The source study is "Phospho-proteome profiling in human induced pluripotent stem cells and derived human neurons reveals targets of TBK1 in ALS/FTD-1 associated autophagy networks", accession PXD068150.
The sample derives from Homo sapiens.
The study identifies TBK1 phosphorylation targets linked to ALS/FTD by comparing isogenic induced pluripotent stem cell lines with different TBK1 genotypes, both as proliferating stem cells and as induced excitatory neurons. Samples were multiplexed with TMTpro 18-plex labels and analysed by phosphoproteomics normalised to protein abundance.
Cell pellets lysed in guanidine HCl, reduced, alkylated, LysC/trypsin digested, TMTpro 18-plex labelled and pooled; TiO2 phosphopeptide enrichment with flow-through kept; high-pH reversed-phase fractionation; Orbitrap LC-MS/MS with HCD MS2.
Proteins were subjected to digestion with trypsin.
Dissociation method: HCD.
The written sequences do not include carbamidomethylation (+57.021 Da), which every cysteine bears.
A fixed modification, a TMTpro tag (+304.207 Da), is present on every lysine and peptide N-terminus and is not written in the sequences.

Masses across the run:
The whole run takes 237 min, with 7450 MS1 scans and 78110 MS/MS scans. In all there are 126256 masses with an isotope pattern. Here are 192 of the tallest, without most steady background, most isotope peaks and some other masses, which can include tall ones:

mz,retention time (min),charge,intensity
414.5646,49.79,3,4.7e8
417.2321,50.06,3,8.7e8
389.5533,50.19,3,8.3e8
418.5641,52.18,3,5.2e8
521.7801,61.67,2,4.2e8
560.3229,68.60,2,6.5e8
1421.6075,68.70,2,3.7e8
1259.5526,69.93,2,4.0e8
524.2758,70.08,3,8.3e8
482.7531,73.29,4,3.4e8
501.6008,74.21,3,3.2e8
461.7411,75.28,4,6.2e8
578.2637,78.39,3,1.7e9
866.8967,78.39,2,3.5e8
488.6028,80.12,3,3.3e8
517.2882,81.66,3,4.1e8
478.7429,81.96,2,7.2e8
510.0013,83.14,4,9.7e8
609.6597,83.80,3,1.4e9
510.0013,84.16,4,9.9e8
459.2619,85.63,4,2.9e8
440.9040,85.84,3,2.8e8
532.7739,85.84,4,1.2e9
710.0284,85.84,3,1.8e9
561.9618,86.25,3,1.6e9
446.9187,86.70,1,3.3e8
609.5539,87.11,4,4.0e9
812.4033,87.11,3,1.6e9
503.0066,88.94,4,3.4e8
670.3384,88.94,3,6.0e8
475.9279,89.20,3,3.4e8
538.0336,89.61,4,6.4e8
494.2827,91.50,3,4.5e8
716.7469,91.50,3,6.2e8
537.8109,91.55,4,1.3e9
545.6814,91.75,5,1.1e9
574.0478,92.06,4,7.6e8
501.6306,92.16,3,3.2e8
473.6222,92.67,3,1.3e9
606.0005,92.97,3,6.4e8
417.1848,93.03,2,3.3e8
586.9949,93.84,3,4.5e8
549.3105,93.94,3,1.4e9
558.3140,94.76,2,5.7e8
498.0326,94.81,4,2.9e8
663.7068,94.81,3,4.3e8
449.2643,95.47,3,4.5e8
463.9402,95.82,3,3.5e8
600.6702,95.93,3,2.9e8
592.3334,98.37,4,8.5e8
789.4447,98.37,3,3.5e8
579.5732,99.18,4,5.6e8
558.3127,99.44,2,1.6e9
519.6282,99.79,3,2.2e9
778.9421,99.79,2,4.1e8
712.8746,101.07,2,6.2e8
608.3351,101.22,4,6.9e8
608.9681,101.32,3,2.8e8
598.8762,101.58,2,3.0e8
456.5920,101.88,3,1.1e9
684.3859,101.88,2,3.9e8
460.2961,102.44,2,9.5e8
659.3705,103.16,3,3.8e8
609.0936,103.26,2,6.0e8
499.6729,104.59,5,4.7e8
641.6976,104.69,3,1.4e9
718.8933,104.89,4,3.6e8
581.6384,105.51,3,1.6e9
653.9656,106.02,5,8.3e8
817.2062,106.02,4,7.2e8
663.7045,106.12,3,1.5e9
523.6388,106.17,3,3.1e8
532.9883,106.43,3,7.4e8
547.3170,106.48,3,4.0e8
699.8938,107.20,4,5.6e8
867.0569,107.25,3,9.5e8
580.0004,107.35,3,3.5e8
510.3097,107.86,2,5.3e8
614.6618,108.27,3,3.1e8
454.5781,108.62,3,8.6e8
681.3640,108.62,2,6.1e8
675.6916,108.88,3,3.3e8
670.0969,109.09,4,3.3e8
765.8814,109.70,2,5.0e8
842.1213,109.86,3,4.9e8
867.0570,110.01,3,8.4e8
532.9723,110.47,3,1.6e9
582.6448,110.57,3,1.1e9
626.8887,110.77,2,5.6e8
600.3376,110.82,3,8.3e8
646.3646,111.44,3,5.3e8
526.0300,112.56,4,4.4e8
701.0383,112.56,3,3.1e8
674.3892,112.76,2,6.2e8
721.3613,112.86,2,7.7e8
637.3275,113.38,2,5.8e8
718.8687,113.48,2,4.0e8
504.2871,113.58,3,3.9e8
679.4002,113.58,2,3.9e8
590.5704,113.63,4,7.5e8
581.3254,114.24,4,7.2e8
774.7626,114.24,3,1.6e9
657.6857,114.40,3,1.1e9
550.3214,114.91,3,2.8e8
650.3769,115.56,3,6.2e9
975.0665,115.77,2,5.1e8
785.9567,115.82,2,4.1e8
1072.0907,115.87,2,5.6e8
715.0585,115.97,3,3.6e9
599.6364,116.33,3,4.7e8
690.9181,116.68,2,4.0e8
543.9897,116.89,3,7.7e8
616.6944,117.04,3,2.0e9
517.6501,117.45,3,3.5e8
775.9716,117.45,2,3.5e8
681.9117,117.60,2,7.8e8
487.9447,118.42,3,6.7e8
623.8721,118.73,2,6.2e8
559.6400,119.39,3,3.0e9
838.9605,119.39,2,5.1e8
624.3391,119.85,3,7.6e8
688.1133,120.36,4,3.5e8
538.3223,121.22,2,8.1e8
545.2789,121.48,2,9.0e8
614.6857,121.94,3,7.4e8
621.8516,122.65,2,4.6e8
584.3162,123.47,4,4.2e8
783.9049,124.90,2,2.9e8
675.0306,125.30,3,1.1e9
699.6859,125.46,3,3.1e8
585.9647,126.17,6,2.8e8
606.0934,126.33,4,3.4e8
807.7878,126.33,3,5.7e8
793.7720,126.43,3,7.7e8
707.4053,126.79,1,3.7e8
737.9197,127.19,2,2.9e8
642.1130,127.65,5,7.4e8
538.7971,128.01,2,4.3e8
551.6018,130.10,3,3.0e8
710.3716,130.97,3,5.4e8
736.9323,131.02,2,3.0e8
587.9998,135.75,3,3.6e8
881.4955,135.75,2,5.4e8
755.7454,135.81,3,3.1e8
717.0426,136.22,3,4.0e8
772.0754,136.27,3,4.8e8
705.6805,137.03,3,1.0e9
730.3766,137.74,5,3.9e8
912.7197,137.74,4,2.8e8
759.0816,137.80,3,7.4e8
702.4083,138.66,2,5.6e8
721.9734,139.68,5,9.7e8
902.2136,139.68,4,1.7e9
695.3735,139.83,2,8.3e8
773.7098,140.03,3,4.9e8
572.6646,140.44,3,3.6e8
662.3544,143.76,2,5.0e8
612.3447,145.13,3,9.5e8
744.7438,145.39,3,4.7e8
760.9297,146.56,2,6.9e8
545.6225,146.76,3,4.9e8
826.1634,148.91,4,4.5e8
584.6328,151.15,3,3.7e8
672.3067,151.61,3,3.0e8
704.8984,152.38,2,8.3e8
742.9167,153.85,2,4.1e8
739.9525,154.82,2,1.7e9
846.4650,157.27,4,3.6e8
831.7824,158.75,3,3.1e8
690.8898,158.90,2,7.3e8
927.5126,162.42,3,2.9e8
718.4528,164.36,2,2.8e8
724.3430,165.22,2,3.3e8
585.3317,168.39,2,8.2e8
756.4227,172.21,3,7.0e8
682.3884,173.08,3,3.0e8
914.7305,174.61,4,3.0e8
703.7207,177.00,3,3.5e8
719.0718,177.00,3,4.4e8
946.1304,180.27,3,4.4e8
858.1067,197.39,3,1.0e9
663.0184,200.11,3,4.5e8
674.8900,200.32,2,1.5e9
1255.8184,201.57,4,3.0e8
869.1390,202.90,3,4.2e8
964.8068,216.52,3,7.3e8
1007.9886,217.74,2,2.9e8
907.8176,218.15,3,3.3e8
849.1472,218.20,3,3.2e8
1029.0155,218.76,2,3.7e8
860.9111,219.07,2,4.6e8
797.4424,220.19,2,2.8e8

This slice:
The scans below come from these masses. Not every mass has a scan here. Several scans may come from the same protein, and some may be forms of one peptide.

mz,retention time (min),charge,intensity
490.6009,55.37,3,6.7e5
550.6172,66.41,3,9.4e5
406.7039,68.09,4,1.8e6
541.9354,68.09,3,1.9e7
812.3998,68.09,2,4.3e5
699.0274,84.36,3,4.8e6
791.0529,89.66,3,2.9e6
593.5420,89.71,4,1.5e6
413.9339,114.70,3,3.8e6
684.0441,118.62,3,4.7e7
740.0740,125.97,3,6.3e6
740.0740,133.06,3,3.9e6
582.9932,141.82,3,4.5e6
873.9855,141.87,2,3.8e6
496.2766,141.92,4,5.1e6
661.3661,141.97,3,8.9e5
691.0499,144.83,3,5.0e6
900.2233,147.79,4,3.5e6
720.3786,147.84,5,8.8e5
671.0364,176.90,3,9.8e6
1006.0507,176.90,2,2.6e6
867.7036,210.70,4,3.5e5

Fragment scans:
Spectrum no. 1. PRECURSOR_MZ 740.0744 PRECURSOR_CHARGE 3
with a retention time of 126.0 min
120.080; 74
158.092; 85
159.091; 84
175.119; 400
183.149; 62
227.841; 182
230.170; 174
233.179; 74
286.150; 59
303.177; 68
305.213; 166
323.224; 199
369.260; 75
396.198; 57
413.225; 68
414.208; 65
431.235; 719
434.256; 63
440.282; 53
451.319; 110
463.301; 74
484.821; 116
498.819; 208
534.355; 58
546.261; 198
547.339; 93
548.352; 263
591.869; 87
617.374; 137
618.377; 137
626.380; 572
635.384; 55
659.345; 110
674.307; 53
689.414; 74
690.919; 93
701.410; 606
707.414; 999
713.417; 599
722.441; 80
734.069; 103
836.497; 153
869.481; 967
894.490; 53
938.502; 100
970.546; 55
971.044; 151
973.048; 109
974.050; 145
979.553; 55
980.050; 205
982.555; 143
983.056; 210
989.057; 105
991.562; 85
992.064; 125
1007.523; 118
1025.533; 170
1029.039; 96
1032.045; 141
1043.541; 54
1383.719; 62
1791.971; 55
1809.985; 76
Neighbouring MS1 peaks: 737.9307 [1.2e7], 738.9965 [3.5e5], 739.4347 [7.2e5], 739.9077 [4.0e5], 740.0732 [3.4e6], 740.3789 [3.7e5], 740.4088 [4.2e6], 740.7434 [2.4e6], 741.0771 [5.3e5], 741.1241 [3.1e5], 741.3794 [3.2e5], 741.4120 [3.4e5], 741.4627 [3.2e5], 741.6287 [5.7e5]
Peak labels:
175.12 y1 +R
303.18 y2 +Q
431.24 y3 +Q
546.26 y4 +D
659.35 y5 +L
869.48 y7 +PL
369.26 b1²⁺ +K
463.30 b3²⁺ +TS
498.82 b4²⁺ +A
548.35 b5²⁺ +V
591.87 b6²⁺ +S
894.49 b11²⁺
158.09 y1-NH3
286.15 y2-NH3
413.23 y3-H2O
414.21 y3-NH3
938.50 y8-H3PO4
1025.53 y9-H3PO4
1383.72 y13-H3PO4
626.38 b7-H3PO4²⁺
707.41 p-H3PO4³⁺
734.07 p-H2O³⁺
305.21 whole tag
Peptide call: KTSAVSS(+79.97)PLLDQQR
Probability correct: 0.99
Protein: Zinc finger CCCH domain-containing protein 13 (ZC3H13, Q5T200)

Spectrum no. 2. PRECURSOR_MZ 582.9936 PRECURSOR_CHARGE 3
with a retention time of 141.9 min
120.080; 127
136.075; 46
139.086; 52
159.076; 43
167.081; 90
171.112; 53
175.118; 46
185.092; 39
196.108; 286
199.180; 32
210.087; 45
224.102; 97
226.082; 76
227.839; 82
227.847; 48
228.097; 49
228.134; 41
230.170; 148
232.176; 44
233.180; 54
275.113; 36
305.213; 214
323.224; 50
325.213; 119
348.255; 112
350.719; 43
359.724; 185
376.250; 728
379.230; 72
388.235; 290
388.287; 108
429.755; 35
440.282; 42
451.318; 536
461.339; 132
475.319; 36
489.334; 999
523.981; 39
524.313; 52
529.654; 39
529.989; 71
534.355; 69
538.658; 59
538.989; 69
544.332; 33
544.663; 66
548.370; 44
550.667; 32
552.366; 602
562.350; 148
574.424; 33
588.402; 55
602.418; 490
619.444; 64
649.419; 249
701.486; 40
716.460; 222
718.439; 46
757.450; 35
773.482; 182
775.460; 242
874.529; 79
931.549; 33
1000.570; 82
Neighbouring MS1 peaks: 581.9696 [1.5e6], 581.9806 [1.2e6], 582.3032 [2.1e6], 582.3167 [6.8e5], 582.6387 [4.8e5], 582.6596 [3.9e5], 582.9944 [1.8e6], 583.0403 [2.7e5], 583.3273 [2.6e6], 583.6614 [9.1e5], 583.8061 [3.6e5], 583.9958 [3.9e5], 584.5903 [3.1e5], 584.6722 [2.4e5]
Peak labels:
451.32 y1 +K
552.37 y2 +T
649.42 y3 +P
325.21 y3²⁺
376.25 b1 +A
489.33 b2 +I
602.42 b3 +L
716.46 b4 +N
773.48 b5 +G
874.53 b6 +T
931.55 b7 +G
534.36 y2-H2O
718.44 y4-H3PO4
359.72 y4-H3PO4²⁺
775.46 y5-H3PO4
388.24 y5-H3PO4²⁺
1000.57 b8-H3PO4
348.26 a1
461.34 a2
574.42 a3
159.08 internal-GT
228.13 internal-LN
305.21 whole tag
Peptide call: AILNGTGS(+79.97)PTK
Probability correct: 0.99
Protein: MAP7 domain-containing protein 3 (MAP7D3, Q8IWC1)

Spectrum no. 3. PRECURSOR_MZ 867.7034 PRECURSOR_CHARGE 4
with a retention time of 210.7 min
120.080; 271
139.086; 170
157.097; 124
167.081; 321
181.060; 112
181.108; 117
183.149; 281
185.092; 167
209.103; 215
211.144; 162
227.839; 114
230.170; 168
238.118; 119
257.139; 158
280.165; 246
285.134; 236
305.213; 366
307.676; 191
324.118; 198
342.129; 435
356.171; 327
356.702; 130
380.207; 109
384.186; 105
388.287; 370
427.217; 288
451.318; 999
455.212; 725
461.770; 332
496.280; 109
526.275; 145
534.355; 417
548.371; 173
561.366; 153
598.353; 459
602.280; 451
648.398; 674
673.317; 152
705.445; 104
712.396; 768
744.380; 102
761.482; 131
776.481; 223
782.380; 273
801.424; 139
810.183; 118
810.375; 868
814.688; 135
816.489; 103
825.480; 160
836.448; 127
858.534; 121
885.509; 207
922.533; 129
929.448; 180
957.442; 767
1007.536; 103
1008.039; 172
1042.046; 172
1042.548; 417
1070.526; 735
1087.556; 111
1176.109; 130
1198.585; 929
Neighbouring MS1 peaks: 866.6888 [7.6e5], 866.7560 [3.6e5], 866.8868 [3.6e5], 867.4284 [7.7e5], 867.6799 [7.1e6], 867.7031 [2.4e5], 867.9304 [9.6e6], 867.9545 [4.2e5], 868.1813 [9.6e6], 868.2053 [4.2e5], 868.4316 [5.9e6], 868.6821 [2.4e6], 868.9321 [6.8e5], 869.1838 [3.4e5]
Peak labels:
451.32 y1 +K
548.37 y2 +P
705.45 b4
776.48 b5 +A
305.21 whole tag
Peptide call: ISTVAVQS(+79.97)VNAGAPLITSTSPTTATS(+79.97)PK
Probability correct: 0.15
Other contenders: ISTVAVQS(+79.97)VNAGAPLITSTS(+79.97)PTTATSPK - 0.15; ISTVAVQS(+79.97)VNAGAPLITS(+79.97)TSPTTATSPK - 0.05; something else - 0.65
Too few site-determining ions to place the modification firmly.
Protein: ETS-related transcription factor Elf-2 (ELF2, Q15723), if the peptide is right

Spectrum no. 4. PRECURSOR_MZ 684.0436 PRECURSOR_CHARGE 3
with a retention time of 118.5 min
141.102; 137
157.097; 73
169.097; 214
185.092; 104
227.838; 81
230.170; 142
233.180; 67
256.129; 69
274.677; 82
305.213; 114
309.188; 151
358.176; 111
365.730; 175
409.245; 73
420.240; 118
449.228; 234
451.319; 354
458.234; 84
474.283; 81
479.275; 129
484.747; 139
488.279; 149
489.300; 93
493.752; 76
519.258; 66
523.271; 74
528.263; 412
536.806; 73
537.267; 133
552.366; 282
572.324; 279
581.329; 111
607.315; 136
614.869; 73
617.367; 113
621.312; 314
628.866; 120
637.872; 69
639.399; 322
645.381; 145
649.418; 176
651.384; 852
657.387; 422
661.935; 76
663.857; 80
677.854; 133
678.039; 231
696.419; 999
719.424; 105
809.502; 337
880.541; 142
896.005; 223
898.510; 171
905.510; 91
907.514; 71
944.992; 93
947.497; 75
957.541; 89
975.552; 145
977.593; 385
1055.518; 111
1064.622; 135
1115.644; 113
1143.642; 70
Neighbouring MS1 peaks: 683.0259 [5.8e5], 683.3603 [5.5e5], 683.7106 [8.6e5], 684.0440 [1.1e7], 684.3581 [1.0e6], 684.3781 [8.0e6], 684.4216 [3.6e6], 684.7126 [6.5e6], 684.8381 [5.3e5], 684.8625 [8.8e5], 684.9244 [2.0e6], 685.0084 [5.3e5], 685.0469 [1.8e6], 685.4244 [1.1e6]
Peak labels:
451.32 y1 +K
552.37 y2 +T
639.40 y3 +S
696.42 y4 +G
809.50 y5 +L
880.54 y6 +A
977.59 y7 +P
489.30 y7²⁺
1064.62 y8 +S
274.68 b2²⁺ +SR
358.18 b3²⁺ +S(+79.97)
458.23 b5²⁺ +LS
493.75 b6²⁺ +A
537.27 b7²⁺ +S
621.31 b9²⁺ +PA
677.85 b10²⁺ +L
617.37 b3-H3PO4
309.19 b3-H3PO4²⁺
365.73 b4-H3PO4²⁺
409.25 b5-H3PO4²⁺
449.23 b5-H2O²⁺
484.75 b6-H2O²⁺
975.55 b7-H3PO4
1055.52 b7-H2O
488.28 b7-H3PO4²⁺
528.26 b7-H2O²⁺
536.81 b8-H3PO4²⁺
1143.64 b9-H3PO4
572.32 b9-H3PO4²⁺
628.87 b10-H3PO4²⁺
651.38 p-H3PO4³⁺
678.04 p-H2O³⁺
141.10 internal-PA-CO
157.10 internal-SP-CO
169.10 internal-PA
185.09 internal-SP
256.13 internal-ASP
305.21 whole tag
Peptide call: SRS(+79.97)LSASPALGSTK
Probability correct: 0.80
Other contenders: S(+79.97)RSLSASPALGSTK - 0.15
Too few site-determining ions to place the modification firmly.
Protein: NAD kinase (NADK, O95544)

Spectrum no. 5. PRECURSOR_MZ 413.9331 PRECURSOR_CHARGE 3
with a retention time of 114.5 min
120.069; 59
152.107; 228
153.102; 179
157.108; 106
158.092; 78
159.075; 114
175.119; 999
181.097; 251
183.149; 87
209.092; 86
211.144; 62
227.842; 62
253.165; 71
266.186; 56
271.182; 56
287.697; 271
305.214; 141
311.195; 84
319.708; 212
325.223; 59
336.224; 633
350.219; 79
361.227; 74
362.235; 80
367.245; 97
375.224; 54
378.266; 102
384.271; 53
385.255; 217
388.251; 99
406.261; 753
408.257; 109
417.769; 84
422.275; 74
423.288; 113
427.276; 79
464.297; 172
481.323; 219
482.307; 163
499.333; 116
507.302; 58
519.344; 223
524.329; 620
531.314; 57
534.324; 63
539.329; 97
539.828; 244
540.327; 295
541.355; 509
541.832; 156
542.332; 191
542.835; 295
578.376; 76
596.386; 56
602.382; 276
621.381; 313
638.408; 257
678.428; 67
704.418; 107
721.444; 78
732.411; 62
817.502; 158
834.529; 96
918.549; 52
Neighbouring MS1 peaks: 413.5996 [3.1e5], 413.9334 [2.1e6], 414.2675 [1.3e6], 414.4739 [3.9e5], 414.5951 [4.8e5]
Peak labels:
175.12 y1 +R
541.36 y4 +PLR
271.18 y4²⁺
638.41 y5 +P
319.71 y5²⁺
721.44 y6 +T(-18.01)
361.23 y6²⁺
834.53 y7 +L
417.77 y7²⁺
406.26 b1 +T
519.34 b2 +L
602.38 b3 +T(-18.01)
157.11 y1-H2O
158.09 y1-NH3
427.28 y3-NH3
524.33 y4-NH3
621.38 y5-NH3
311.20 y5-NH3²⁺
704.42 y6-NH3
817.50 y7-NH3
378.27 a1
408.26 p-NH3³⁺
153.10 internal-T(-18.01)P-CO
181.10 internal-T(-18.01)P
183.15 internal-PL-CO
211.14 internal-PL
367.25 internal-PLR
464.30 internal-PPLR
305.21 whole tag
Peptide call: TLT(-18.01)PPLRR
Probability correct: 0.90
Protein: Zinc finger CCCH domain-containing protein 13 (ZC3H13, Q5T200)

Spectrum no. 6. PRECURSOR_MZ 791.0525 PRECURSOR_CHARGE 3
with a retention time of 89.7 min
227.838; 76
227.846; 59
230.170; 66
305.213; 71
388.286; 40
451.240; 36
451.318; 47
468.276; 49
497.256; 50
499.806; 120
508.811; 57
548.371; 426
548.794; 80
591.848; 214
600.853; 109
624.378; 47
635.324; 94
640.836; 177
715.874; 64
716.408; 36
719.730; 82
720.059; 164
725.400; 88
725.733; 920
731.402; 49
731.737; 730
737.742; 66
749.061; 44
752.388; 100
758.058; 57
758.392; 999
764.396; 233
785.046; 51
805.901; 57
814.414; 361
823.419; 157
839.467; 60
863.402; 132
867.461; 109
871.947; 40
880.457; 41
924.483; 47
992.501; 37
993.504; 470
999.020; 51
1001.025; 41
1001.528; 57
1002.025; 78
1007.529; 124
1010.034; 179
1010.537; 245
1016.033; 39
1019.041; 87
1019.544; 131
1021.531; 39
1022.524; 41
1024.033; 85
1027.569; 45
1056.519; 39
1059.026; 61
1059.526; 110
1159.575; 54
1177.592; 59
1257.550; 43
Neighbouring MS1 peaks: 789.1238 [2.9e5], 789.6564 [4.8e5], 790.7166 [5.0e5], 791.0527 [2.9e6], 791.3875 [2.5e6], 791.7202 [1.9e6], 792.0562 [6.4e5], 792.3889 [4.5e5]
Peak labels:
451.32 y1 +K
548.37 y2 +P
548.79 y6²⁺
640.84 y8²⁺ +PS
468.28 b1 +Y
624.38 b2 +R
867.46 b4 +NE
924.48 b5 +G
499.81 y6-H3PO4²⁺
591.85 y8-H3PO4²⁺
993.50 b6-H3PO4
497.26 b6-H3PO4²⁺
1177.59 b8-H3PO4
1257.55 b8-H2O
715.87 b10-H3PO4²⁺
863.40 b12-H3PO4²⁺
839.47 a4
758.39 p-H3PO4³⁺
785.05 p-H2O³⁺
305.21 whole tag
Peptide call: YRNEGS(+79.97)PSPRQS(+79.97)PK
Probability correct: 0.98
Protein: Zinc finger CCCH domain-containing protein 13 (ZC3H13, Q5T200)

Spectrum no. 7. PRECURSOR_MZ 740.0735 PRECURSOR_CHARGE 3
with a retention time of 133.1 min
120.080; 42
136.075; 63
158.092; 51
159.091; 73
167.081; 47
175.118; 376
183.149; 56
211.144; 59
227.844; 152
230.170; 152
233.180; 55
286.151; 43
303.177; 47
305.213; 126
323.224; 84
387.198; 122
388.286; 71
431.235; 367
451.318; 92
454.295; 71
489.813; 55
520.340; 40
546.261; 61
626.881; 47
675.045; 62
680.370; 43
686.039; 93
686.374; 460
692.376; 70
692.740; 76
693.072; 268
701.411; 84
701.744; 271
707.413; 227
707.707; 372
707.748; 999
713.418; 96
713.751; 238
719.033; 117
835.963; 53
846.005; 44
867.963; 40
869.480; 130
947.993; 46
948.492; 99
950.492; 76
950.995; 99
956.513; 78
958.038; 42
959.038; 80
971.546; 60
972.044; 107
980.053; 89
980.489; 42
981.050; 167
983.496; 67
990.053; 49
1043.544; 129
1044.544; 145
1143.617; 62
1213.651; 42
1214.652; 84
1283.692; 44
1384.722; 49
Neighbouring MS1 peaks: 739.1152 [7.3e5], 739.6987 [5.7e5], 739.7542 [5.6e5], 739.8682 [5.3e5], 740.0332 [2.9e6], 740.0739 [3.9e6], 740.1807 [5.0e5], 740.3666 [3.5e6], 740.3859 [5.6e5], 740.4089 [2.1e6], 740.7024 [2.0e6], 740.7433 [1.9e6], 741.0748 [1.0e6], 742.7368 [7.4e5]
Same precursor as scan 1, but 7 min later. A modification may sit on another residue here, which would move the fragments between the two sites. Recurring here: scan 1's y1, y2, y3, y4 and y7.
Peak labels:
175.12 y1 +R
303.18 y2 +Q
431.24 y3 +Q
546.26 y4 +D
869.48 y7 +PLL
956.51 y8 +S
1043.54 y9 +S
1213.65 y11 +AV
158.09 y1-NH3
286.15 y2-NH3
454.30 b3-H3PO4²⁺
489.81 b4-H3PO4²⁺
707.41 p-H3PO4³⁺
305.21 whole tag
1044.54 y9+i
Peptide call: KTS(+79.97)AVSSPLLDQQR
Probability correct: 0.85
Other contenders: KT(+79.97)SAVSSPLLDQQR - 0.10
Too few site-determining ions to place the modification firmly.
Protein: Zinc finger CCCH domain-containing protein 13 (ZC3H13, Q5T200)

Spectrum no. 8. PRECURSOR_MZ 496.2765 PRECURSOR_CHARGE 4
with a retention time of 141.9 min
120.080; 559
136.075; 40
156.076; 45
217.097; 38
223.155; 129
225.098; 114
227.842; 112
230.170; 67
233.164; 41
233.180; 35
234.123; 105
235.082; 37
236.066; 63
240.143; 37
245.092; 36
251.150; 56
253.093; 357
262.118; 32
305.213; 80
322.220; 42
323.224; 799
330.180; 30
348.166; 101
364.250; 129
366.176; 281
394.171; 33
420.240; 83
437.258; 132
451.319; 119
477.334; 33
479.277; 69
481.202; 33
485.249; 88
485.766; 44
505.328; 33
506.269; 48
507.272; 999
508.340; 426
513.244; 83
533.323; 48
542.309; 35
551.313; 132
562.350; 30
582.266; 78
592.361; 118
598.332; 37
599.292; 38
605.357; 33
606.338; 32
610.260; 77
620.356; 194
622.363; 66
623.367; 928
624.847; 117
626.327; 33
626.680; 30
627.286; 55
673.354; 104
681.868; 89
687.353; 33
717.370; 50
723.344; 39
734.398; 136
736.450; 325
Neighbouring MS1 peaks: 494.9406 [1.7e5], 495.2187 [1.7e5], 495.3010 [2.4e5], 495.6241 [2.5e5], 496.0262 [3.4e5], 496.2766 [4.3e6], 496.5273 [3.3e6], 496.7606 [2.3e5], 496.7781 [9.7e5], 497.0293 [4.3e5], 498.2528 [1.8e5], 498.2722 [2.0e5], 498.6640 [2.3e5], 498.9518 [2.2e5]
Peak labels:
451.32 y1 +K
508.34 y2 +G
623.37 y3 +N(+0.98)
736.45 y4 +I
437.26 y5²⁺ +H
330.18 y6³⁺ +D
551.31 y7²⁺ +L
624.85 y8²⁺ +F
681.87 y9²⁺ +N
420.24 b1 +D
507.27 b2 +S
620.36 b3 +I
734.40 b4 +N
605.36 y3-H2O
606.34 y3-NH3
485.77 y6-H2O²⁺
542.31 y7-H2O²⁺
673.35 y9-NH3²⁺
717.37 b4-NH3
479.28 a2
592.36 a3
223.16 internal-HI-CO
225.10 internal-DH-CO
234.12 internal-NF-CO
251.15 internal-HI
253.09 internal-DH
262.12 internal-NF
366.18 internal-LDH
481.20 internal-DHIN(+0.98)
513.24 internal-FLDH
120.08 imm. F
305.21 whole tag
Peptide call: DSINFLDHIN(+0.98)GK
Probability correct: 0.99
Protein: Zinc finger matrin-type protein 2 (ZMAT2, Q96NC0)

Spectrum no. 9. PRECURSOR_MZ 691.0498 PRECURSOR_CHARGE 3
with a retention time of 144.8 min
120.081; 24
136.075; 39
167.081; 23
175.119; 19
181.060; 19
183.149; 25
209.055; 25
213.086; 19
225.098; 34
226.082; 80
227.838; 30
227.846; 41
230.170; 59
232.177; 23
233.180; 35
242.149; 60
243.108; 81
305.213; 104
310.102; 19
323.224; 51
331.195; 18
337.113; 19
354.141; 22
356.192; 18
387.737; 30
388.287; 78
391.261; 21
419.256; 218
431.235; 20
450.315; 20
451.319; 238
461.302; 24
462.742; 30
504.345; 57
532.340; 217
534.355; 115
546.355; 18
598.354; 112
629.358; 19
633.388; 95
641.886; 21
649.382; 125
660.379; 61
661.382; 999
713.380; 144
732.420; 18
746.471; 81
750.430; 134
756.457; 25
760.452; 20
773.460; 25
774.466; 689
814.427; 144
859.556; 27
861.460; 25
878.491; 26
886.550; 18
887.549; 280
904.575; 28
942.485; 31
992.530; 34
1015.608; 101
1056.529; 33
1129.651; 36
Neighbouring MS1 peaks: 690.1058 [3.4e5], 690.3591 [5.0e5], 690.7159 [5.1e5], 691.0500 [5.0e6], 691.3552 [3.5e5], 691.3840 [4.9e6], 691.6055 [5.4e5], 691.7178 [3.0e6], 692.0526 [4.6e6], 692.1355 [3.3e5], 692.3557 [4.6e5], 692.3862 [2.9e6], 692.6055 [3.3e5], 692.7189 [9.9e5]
Peak labels:
451.32 y1 +K
598.35 y2 +M(+15.99)
713.38 y3 +D
814.43 y4 +T
942.49 y5 +Q
1056.53 y6 +N
419.26 b1 +N
532.34 b2 +L
661.38 b3 +E
774.47 b4 +I
887.55 b5 +L
1015.61 b6 +Q
1129.65 b7 +N
534.36 y2-CH4SO
649.38 y3-CH4SO
750.43 y4-CH4SO
878.49 y5-CH4SO
462.74 y5-H2O²⁺
992.53 y6-CH4SO
756.46 b4-H2O
391.26 a1
504.35 a2
633.39 a3
746.47 a4
859.56 a5
242.15 internal-LQ
243.11 internal-QN
356.19 internal-LQN
305.21 whole tag
Peptide call: NLEILQNQTDM(+15.99)K
Probability correct: 0.99
Protein: DNA mismatch repair protein Msh3 (MSH3, P20585)

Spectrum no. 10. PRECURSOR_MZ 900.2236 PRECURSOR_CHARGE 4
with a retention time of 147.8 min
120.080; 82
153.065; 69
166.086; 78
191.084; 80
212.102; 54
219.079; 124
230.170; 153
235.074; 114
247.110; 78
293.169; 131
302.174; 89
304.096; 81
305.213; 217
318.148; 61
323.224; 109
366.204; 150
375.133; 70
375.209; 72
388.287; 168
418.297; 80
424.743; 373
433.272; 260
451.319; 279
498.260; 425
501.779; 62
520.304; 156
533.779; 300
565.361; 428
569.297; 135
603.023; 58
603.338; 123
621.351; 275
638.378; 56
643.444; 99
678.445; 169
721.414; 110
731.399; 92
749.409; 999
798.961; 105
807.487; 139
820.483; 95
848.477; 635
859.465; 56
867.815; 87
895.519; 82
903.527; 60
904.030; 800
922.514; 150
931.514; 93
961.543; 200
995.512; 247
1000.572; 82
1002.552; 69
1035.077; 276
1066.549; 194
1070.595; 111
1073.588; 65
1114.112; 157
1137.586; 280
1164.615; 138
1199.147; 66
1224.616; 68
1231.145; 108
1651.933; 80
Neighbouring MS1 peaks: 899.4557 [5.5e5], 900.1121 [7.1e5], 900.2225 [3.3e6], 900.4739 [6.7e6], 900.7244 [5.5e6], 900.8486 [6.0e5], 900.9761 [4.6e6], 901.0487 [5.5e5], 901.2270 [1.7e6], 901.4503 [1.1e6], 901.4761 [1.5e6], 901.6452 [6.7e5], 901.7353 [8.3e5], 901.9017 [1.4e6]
Peak labels:
451.32 y1 +K
565.36 y2 +N
678.45 y3 +I
807.49 y4 +E
922.51 y5 +D
1164.62 y7 +NQ
798.96 y8²⁺ +K
904.03 y10²⁺ +PL
603.02 y10³⁺
961.54 y11²⁺ +D
1035.08 y12²⁺ +F
1070.60 y13²⁺ +A
1114.11 y14²⁺ +S
1231.15 y16²⁺ +SM(+15.99)
433.27 b1 +Q
520.30 b2 +S
621.35 b3 +T
749.41 b4 +Q
848.48 b5 +V
995.51 b6 +M(+15.99)
1066.55 b7 +A
1137.59 b8 +A
1224.62 b9 +S
895.52 y10-NH3²⁺
1199.15 y16-CH4SO²⁺
603.34 b3-H2O
731.40 b4-H2O
931.51 b6-CH4SO
1002.55 b7-CH4SO
1073.59 b8-CH4SO
721.41 a4
820.48 a5
191.08 internal-M(+15.99)A-CO
219.08 internal-M(+15.99)A
235.07 internal-SM(+15.99)
247.11 internal-VM(+15.99)
318.15 internal-VM(+15.99)A
643.44 internal-PLK
1000.57 internal-PLKNQD
120.08 imm. F
305.21 whole tag
Peptide call: QSTQVM(+15.99)AASM(+15.99)SAFDPLKNQDEINK
Probability correct: 0.99
Protein: Protein TFG (TFG, Q92734)

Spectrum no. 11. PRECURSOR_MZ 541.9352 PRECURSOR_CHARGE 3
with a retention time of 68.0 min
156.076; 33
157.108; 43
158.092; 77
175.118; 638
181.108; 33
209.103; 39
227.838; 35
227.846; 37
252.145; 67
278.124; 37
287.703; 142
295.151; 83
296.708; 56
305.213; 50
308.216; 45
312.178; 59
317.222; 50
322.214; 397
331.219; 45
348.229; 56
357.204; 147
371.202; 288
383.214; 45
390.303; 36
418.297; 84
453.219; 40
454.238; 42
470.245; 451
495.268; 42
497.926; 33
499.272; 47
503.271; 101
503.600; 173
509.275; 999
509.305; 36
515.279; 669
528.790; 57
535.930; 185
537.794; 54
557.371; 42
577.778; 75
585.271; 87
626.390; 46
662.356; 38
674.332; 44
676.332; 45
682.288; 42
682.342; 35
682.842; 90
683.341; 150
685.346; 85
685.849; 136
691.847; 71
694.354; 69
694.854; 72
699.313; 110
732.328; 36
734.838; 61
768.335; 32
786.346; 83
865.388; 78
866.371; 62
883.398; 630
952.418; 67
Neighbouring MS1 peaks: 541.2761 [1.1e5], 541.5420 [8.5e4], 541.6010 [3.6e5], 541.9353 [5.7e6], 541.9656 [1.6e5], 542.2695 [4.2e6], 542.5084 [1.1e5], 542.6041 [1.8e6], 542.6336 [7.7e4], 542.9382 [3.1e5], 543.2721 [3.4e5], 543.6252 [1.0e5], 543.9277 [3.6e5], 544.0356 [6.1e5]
Peak labels:
175.12 y1 +R
312.18 y2 +H
383.21 y3 +A
470.25 y4 +S
585.27 y5 +D
699.31 y6 +N
786.35 y7 +S
883.40 y8 +P
418.30 b1 +L
287.70 b2²⁺ +R
371.20 b3²⁺ +S(+79.97)
577.78 b7²⁺
157.11 y1-H2O
158.09 y1-NH3
295.15 y2-NH3
453.22 y4-NH3
682.29 y6-NH3
768.34 y7-H2O
865.39 y8-H2O
866.37 y8-NH3
952.42 y9-H3PO4
557.37 b2-NH3
322.21 b3-H3PO4²⁺
454.24 b5-H2O²⁺
528.79 b7-H3PO4²⁺
390.30 a1
509.28 p-H3PO4³⁺
535.93 p-H2O³⁺
181.11 internal-AH-CO
209.10 internal-AH
305.21 whole tag
Peptide call: LRS(+79.97)PSNDSAHR
Probability correct: 0.99
Protein: Zinc finger CCCH domain-containing protein 13 (ZC3H13, Q5T200)

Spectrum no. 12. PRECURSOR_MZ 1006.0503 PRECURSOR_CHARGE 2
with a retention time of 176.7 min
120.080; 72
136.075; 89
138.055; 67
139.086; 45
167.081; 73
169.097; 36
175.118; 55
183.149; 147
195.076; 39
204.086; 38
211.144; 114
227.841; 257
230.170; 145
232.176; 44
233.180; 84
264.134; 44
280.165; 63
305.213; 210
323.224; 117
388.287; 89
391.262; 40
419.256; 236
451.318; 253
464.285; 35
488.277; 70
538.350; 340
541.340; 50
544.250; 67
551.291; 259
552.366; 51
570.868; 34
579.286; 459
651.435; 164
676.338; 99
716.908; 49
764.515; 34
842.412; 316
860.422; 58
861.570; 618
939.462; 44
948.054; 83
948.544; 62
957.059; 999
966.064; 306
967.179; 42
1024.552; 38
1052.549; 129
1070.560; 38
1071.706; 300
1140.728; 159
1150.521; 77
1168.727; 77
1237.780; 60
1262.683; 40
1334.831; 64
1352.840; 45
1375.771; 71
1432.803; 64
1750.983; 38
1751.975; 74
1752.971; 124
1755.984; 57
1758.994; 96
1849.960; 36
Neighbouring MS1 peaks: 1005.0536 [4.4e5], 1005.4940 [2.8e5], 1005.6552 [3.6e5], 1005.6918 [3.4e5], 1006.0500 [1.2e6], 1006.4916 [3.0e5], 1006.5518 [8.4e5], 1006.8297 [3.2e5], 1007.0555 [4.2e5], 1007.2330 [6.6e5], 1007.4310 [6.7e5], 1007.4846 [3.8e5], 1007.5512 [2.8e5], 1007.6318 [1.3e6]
Peak labels:
451.32 y1 +K
538.35 y2 +S
651.44 y3 +I
764.52 y4 +L
861.57 y5 +P
1071.71 y7 +PL
1432.80 y10 +PPS(+79.97)
716.91 y10²⁺
419.26 b1 +N
579.29 b2 +C
676.34 b3 +P
1150.52 b7
1140.73 y8-H3PO4
570.87 y8-H3PO4²⁺
1237.78 y9-H3PO4
1334.83 y10-H3PO4
842.41 b5-H3PO4
939.46 b6-H3PO4
1052.55 b7-H3PO4
1262.68 b9-H3PO4
1375.77 b10-H3PO4
391.26 a1
551.29 a2
957.06 p-H3PO4²⁺
183.15 internal-PL-CO
211.14 internal-PL
305.21 whole tag
Peptide call: NCPPS(+79.97)PLPLISK
Probability correct: 0.99
Protein: MAP7 domain-containing protein 3 (MAP7D3, Q8IWC1)

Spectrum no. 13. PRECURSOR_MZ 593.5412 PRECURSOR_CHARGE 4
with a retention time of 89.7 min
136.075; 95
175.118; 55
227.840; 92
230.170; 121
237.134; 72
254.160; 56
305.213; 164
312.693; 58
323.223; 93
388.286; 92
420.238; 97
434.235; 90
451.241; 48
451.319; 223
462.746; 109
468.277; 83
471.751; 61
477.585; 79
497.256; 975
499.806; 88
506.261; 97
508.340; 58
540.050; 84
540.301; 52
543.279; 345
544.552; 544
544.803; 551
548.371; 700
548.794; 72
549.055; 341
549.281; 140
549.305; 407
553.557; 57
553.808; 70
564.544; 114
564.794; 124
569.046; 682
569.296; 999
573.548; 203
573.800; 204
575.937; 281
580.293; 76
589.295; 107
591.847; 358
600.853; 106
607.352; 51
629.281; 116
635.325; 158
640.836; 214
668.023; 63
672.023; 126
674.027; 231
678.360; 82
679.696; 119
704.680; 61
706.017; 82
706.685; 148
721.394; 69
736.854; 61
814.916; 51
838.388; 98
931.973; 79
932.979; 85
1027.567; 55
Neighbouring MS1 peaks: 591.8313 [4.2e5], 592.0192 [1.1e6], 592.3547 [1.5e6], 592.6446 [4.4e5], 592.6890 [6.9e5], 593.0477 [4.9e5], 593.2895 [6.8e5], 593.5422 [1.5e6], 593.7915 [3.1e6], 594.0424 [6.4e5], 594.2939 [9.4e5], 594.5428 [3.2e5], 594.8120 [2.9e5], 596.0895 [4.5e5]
Same neutral mass as scan 6, in a different charge state and at about the same time. Recurring here: scan 6's b1, y1, y2, y6²⁺ and y8²⁺.
Peak labels:
451.32 y1 +K
548.37 y2 +P
548.79 y6²⁺
640.84 y8²⁺ +PS
468.28 b1 +Y
312.69 b2²⁺ +R
434.24 b4²⁺ +NE
462.75 b5²⁺ +G
499.81 y6-H3PO4²⁺
591.85 y8-H3PO4²⁺
607.35 b2-NH3
721.39 b3-NH3
497.26 b6-H3PO4²⁺
629.28 b8-H2O²⁺
569.05 p-H3PO4⁴⁺
136.08 imm. Y
305.21 whole tag
569.30 p-H3PO4⁴⁺+i
Peptide call: YRNEGS(+79.97)PSPRQS(+79.97)PK
Probability correct: 0.90
Other contenders: YRNEGS(+79.97)PS(+79.97)PRQSPK - 0.10
Too few site-determining ions to place the modification firmly.
Protein: Zinc finger CCCH domain-containing protein 13 (ZC3H13, Q5T200)

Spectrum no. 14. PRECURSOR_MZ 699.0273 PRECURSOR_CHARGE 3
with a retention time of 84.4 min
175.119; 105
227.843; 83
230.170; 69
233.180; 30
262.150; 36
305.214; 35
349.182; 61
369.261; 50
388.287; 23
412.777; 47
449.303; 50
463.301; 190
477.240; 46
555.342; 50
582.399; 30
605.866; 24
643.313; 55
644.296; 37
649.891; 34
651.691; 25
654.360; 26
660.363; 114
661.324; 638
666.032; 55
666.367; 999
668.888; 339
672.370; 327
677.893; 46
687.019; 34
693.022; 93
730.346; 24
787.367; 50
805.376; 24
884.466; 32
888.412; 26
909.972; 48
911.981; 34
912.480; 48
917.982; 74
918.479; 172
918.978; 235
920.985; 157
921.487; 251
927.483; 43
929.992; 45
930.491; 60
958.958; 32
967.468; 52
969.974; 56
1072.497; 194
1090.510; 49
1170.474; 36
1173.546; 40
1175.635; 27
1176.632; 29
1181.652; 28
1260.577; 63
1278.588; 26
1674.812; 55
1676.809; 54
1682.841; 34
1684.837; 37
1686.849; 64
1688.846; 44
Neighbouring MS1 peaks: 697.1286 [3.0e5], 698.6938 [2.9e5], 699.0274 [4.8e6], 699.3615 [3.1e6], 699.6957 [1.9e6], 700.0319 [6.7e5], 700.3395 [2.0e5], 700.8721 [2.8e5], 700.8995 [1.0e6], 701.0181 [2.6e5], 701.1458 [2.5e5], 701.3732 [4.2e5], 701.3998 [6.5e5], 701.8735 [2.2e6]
Peak labels:
175.12 y1 +R
262.15 y2 +S
349.18 y3 +S
477.24 y4 +Q
661.32 y6 +PS
1170.47 y11
369.26 b1²⁺ +K
412.78 b2²⁺ +S
463.30 b3²⁺ +T
555.34 b5²⁺ +PS
605.87 b6²⁺ +T
643.31 y6-H2O
644.30 y6-NH3
730.35 y7-H3PO4
787.37 y8-H3PO4
888.41 y9-H3PO4
1072.50 y11-H3PO4
1173.55 y12-H3PO4
1260.58 y13-H3PO4
668.89 b8-H3PO4²⁺
666.37 p-H3PO4³⁺
693.02 p-H2O³⁺
305.21 whole tag
Peptide call: KSTPSTGS(+79.97)PSQSSR
Probability correct: 0.98
Protein: Protein turtle homolog B (IGSF9B, Q9UPX0)

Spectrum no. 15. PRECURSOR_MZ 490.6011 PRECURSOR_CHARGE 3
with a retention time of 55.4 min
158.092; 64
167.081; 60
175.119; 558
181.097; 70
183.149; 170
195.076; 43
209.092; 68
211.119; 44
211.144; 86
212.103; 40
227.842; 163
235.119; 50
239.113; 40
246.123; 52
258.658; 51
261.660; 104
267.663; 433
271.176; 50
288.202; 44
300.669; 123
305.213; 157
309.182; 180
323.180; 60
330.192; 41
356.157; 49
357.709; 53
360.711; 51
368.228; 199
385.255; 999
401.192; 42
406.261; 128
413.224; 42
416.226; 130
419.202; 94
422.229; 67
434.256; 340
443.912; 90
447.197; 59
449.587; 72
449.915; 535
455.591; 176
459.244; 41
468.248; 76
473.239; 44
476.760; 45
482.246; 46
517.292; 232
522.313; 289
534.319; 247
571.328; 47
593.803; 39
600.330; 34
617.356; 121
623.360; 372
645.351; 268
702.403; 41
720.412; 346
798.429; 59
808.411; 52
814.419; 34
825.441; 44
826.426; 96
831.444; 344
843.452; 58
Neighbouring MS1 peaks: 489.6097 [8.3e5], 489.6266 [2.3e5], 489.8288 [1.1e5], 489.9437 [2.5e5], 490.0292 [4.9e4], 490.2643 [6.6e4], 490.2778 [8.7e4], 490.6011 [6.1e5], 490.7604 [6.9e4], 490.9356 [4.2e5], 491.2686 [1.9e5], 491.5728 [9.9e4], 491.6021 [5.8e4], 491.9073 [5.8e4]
Peak labels: nothing assigned
Peptide call: no peptide assigned

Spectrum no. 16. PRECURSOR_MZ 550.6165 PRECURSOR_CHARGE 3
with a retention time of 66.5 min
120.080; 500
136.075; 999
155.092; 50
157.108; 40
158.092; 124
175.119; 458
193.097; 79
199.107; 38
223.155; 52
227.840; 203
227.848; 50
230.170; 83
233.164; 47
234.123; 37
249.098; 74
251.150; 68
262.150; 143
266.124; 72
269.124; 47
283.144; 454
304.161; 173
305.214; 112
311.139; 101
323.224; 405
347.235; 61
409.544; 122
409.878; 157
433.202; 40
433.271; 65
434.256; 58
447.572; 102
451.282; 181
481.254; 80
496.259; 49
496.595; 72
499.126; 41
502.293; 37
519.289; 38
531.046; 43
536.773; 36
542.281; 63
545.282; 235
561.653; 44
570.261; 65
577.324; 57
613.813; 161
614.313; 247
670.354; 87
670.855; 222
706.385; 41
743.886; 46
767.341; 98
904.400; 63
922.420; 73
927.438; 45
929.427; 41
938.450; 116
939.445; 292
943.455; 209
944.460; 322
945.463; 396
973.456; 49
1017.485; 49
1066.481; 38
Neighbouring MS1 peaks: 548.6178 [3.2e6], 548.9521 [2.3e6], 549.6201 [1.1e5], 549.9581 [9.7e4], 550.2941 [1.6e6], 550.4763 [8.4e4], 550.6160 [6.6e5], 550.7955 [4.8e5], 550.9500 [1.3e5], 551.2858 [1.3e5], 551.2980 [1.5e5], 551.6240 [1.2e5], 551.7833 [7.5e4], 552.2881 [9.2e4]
Peak labels: nothing assigned
Peptide call: unidentified

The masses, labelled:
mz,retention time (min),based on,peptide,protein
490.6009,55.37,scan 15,unassigned,-
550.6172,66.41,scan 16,unassigned,-
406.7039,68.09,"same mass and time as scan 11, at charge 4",LRS(+79.97)PSNDSAHR,ZC3H13
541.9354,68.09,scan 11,LRS(+79.97)PSNDSAHR,ZC3H13
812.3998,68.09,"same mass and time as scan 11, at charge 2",LRS(+79.97)PSNDSAHR,ZC3H13
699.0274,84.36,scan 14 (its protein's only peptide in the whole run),KSTPSTGS(+79.97)PSQSSR,IGSF9B (rests on one peptide)
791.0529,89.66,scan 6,YRNEGS(+79.97)PSPRQS(+79.97)PK,ZC3H13
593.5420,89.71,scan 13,YRNEGS(+79.97)PSPRQS(+79.97)PK (site uncertain),ZC3H13
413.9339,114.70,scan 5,TLT(-18.01)PPLRR,ZC3H13
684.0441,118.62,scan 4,SRS(+79.97)LSASPALGSTK (site uncertain),NADK
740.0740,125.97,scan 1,KTSAVSS(+79.97)PLLDQQR,ZC3H13
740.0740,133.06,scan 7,KTS(+79.97)AVSSPLLDQQR (site uncertain),ZC3H13
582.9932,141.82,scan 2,AILNGTGS(+79.97)PTK,MAP7D3
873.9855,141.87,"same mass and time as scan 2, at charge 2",AILNGTGS(+79.97)PTK,MAP7D3
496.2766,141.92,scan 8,DSINFLDHIN(+0.98)GK,ZMAT2
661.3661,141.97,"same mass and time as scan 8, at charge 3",DSINFLDHIN(+0.98)GK,ZMAT2
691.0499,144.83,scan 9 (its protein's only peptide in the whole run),NLEILQNQTDM(+15.99)K,MSH3 (rests on one peptide)
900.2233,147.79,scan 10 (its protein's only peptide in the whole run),QSTQVM(+15.99)AASM(+15.99)SAFDPLKNQDEINK,TFG (rests on one peptide)
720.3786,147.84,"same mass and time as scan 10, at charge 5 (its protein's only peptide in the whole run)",QSTQVM(+15.99)AASM(+15.99)SAFDPLKNQDEINK,TFG (rests on one peptide)
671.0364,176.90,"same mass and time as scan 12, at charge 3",NCPPS(+79.97)PLPLISK,MAP7D3
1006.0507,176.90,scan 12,NCPPS(+79.97)PLPLISK,MAP7D3
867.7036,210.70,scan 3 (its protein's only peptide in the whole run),ISTVAVQS(+79.97)VNAGAPLITSTSPTTATS(+79.97)PK (only a guess),"ELF2, if the peptide is right (rests on one peptide)"

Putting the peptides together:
- Scans 1, 5, 6, 7, 11 and 13: 4 peptides of Zinc finger CCCH domain-containing protein 13 (ZC3H13, Q5T200). These scans cover residues 236-249, 362-369, 826-839 and 1206-1216 of its 1668 residues.
- Scans 2 and 12: 2 peptides of MAP7 domain-containing protein 3 (MAP7D3, Q8IWC1). These scans cover residues 520-531 and 763-773 of its 876 residues.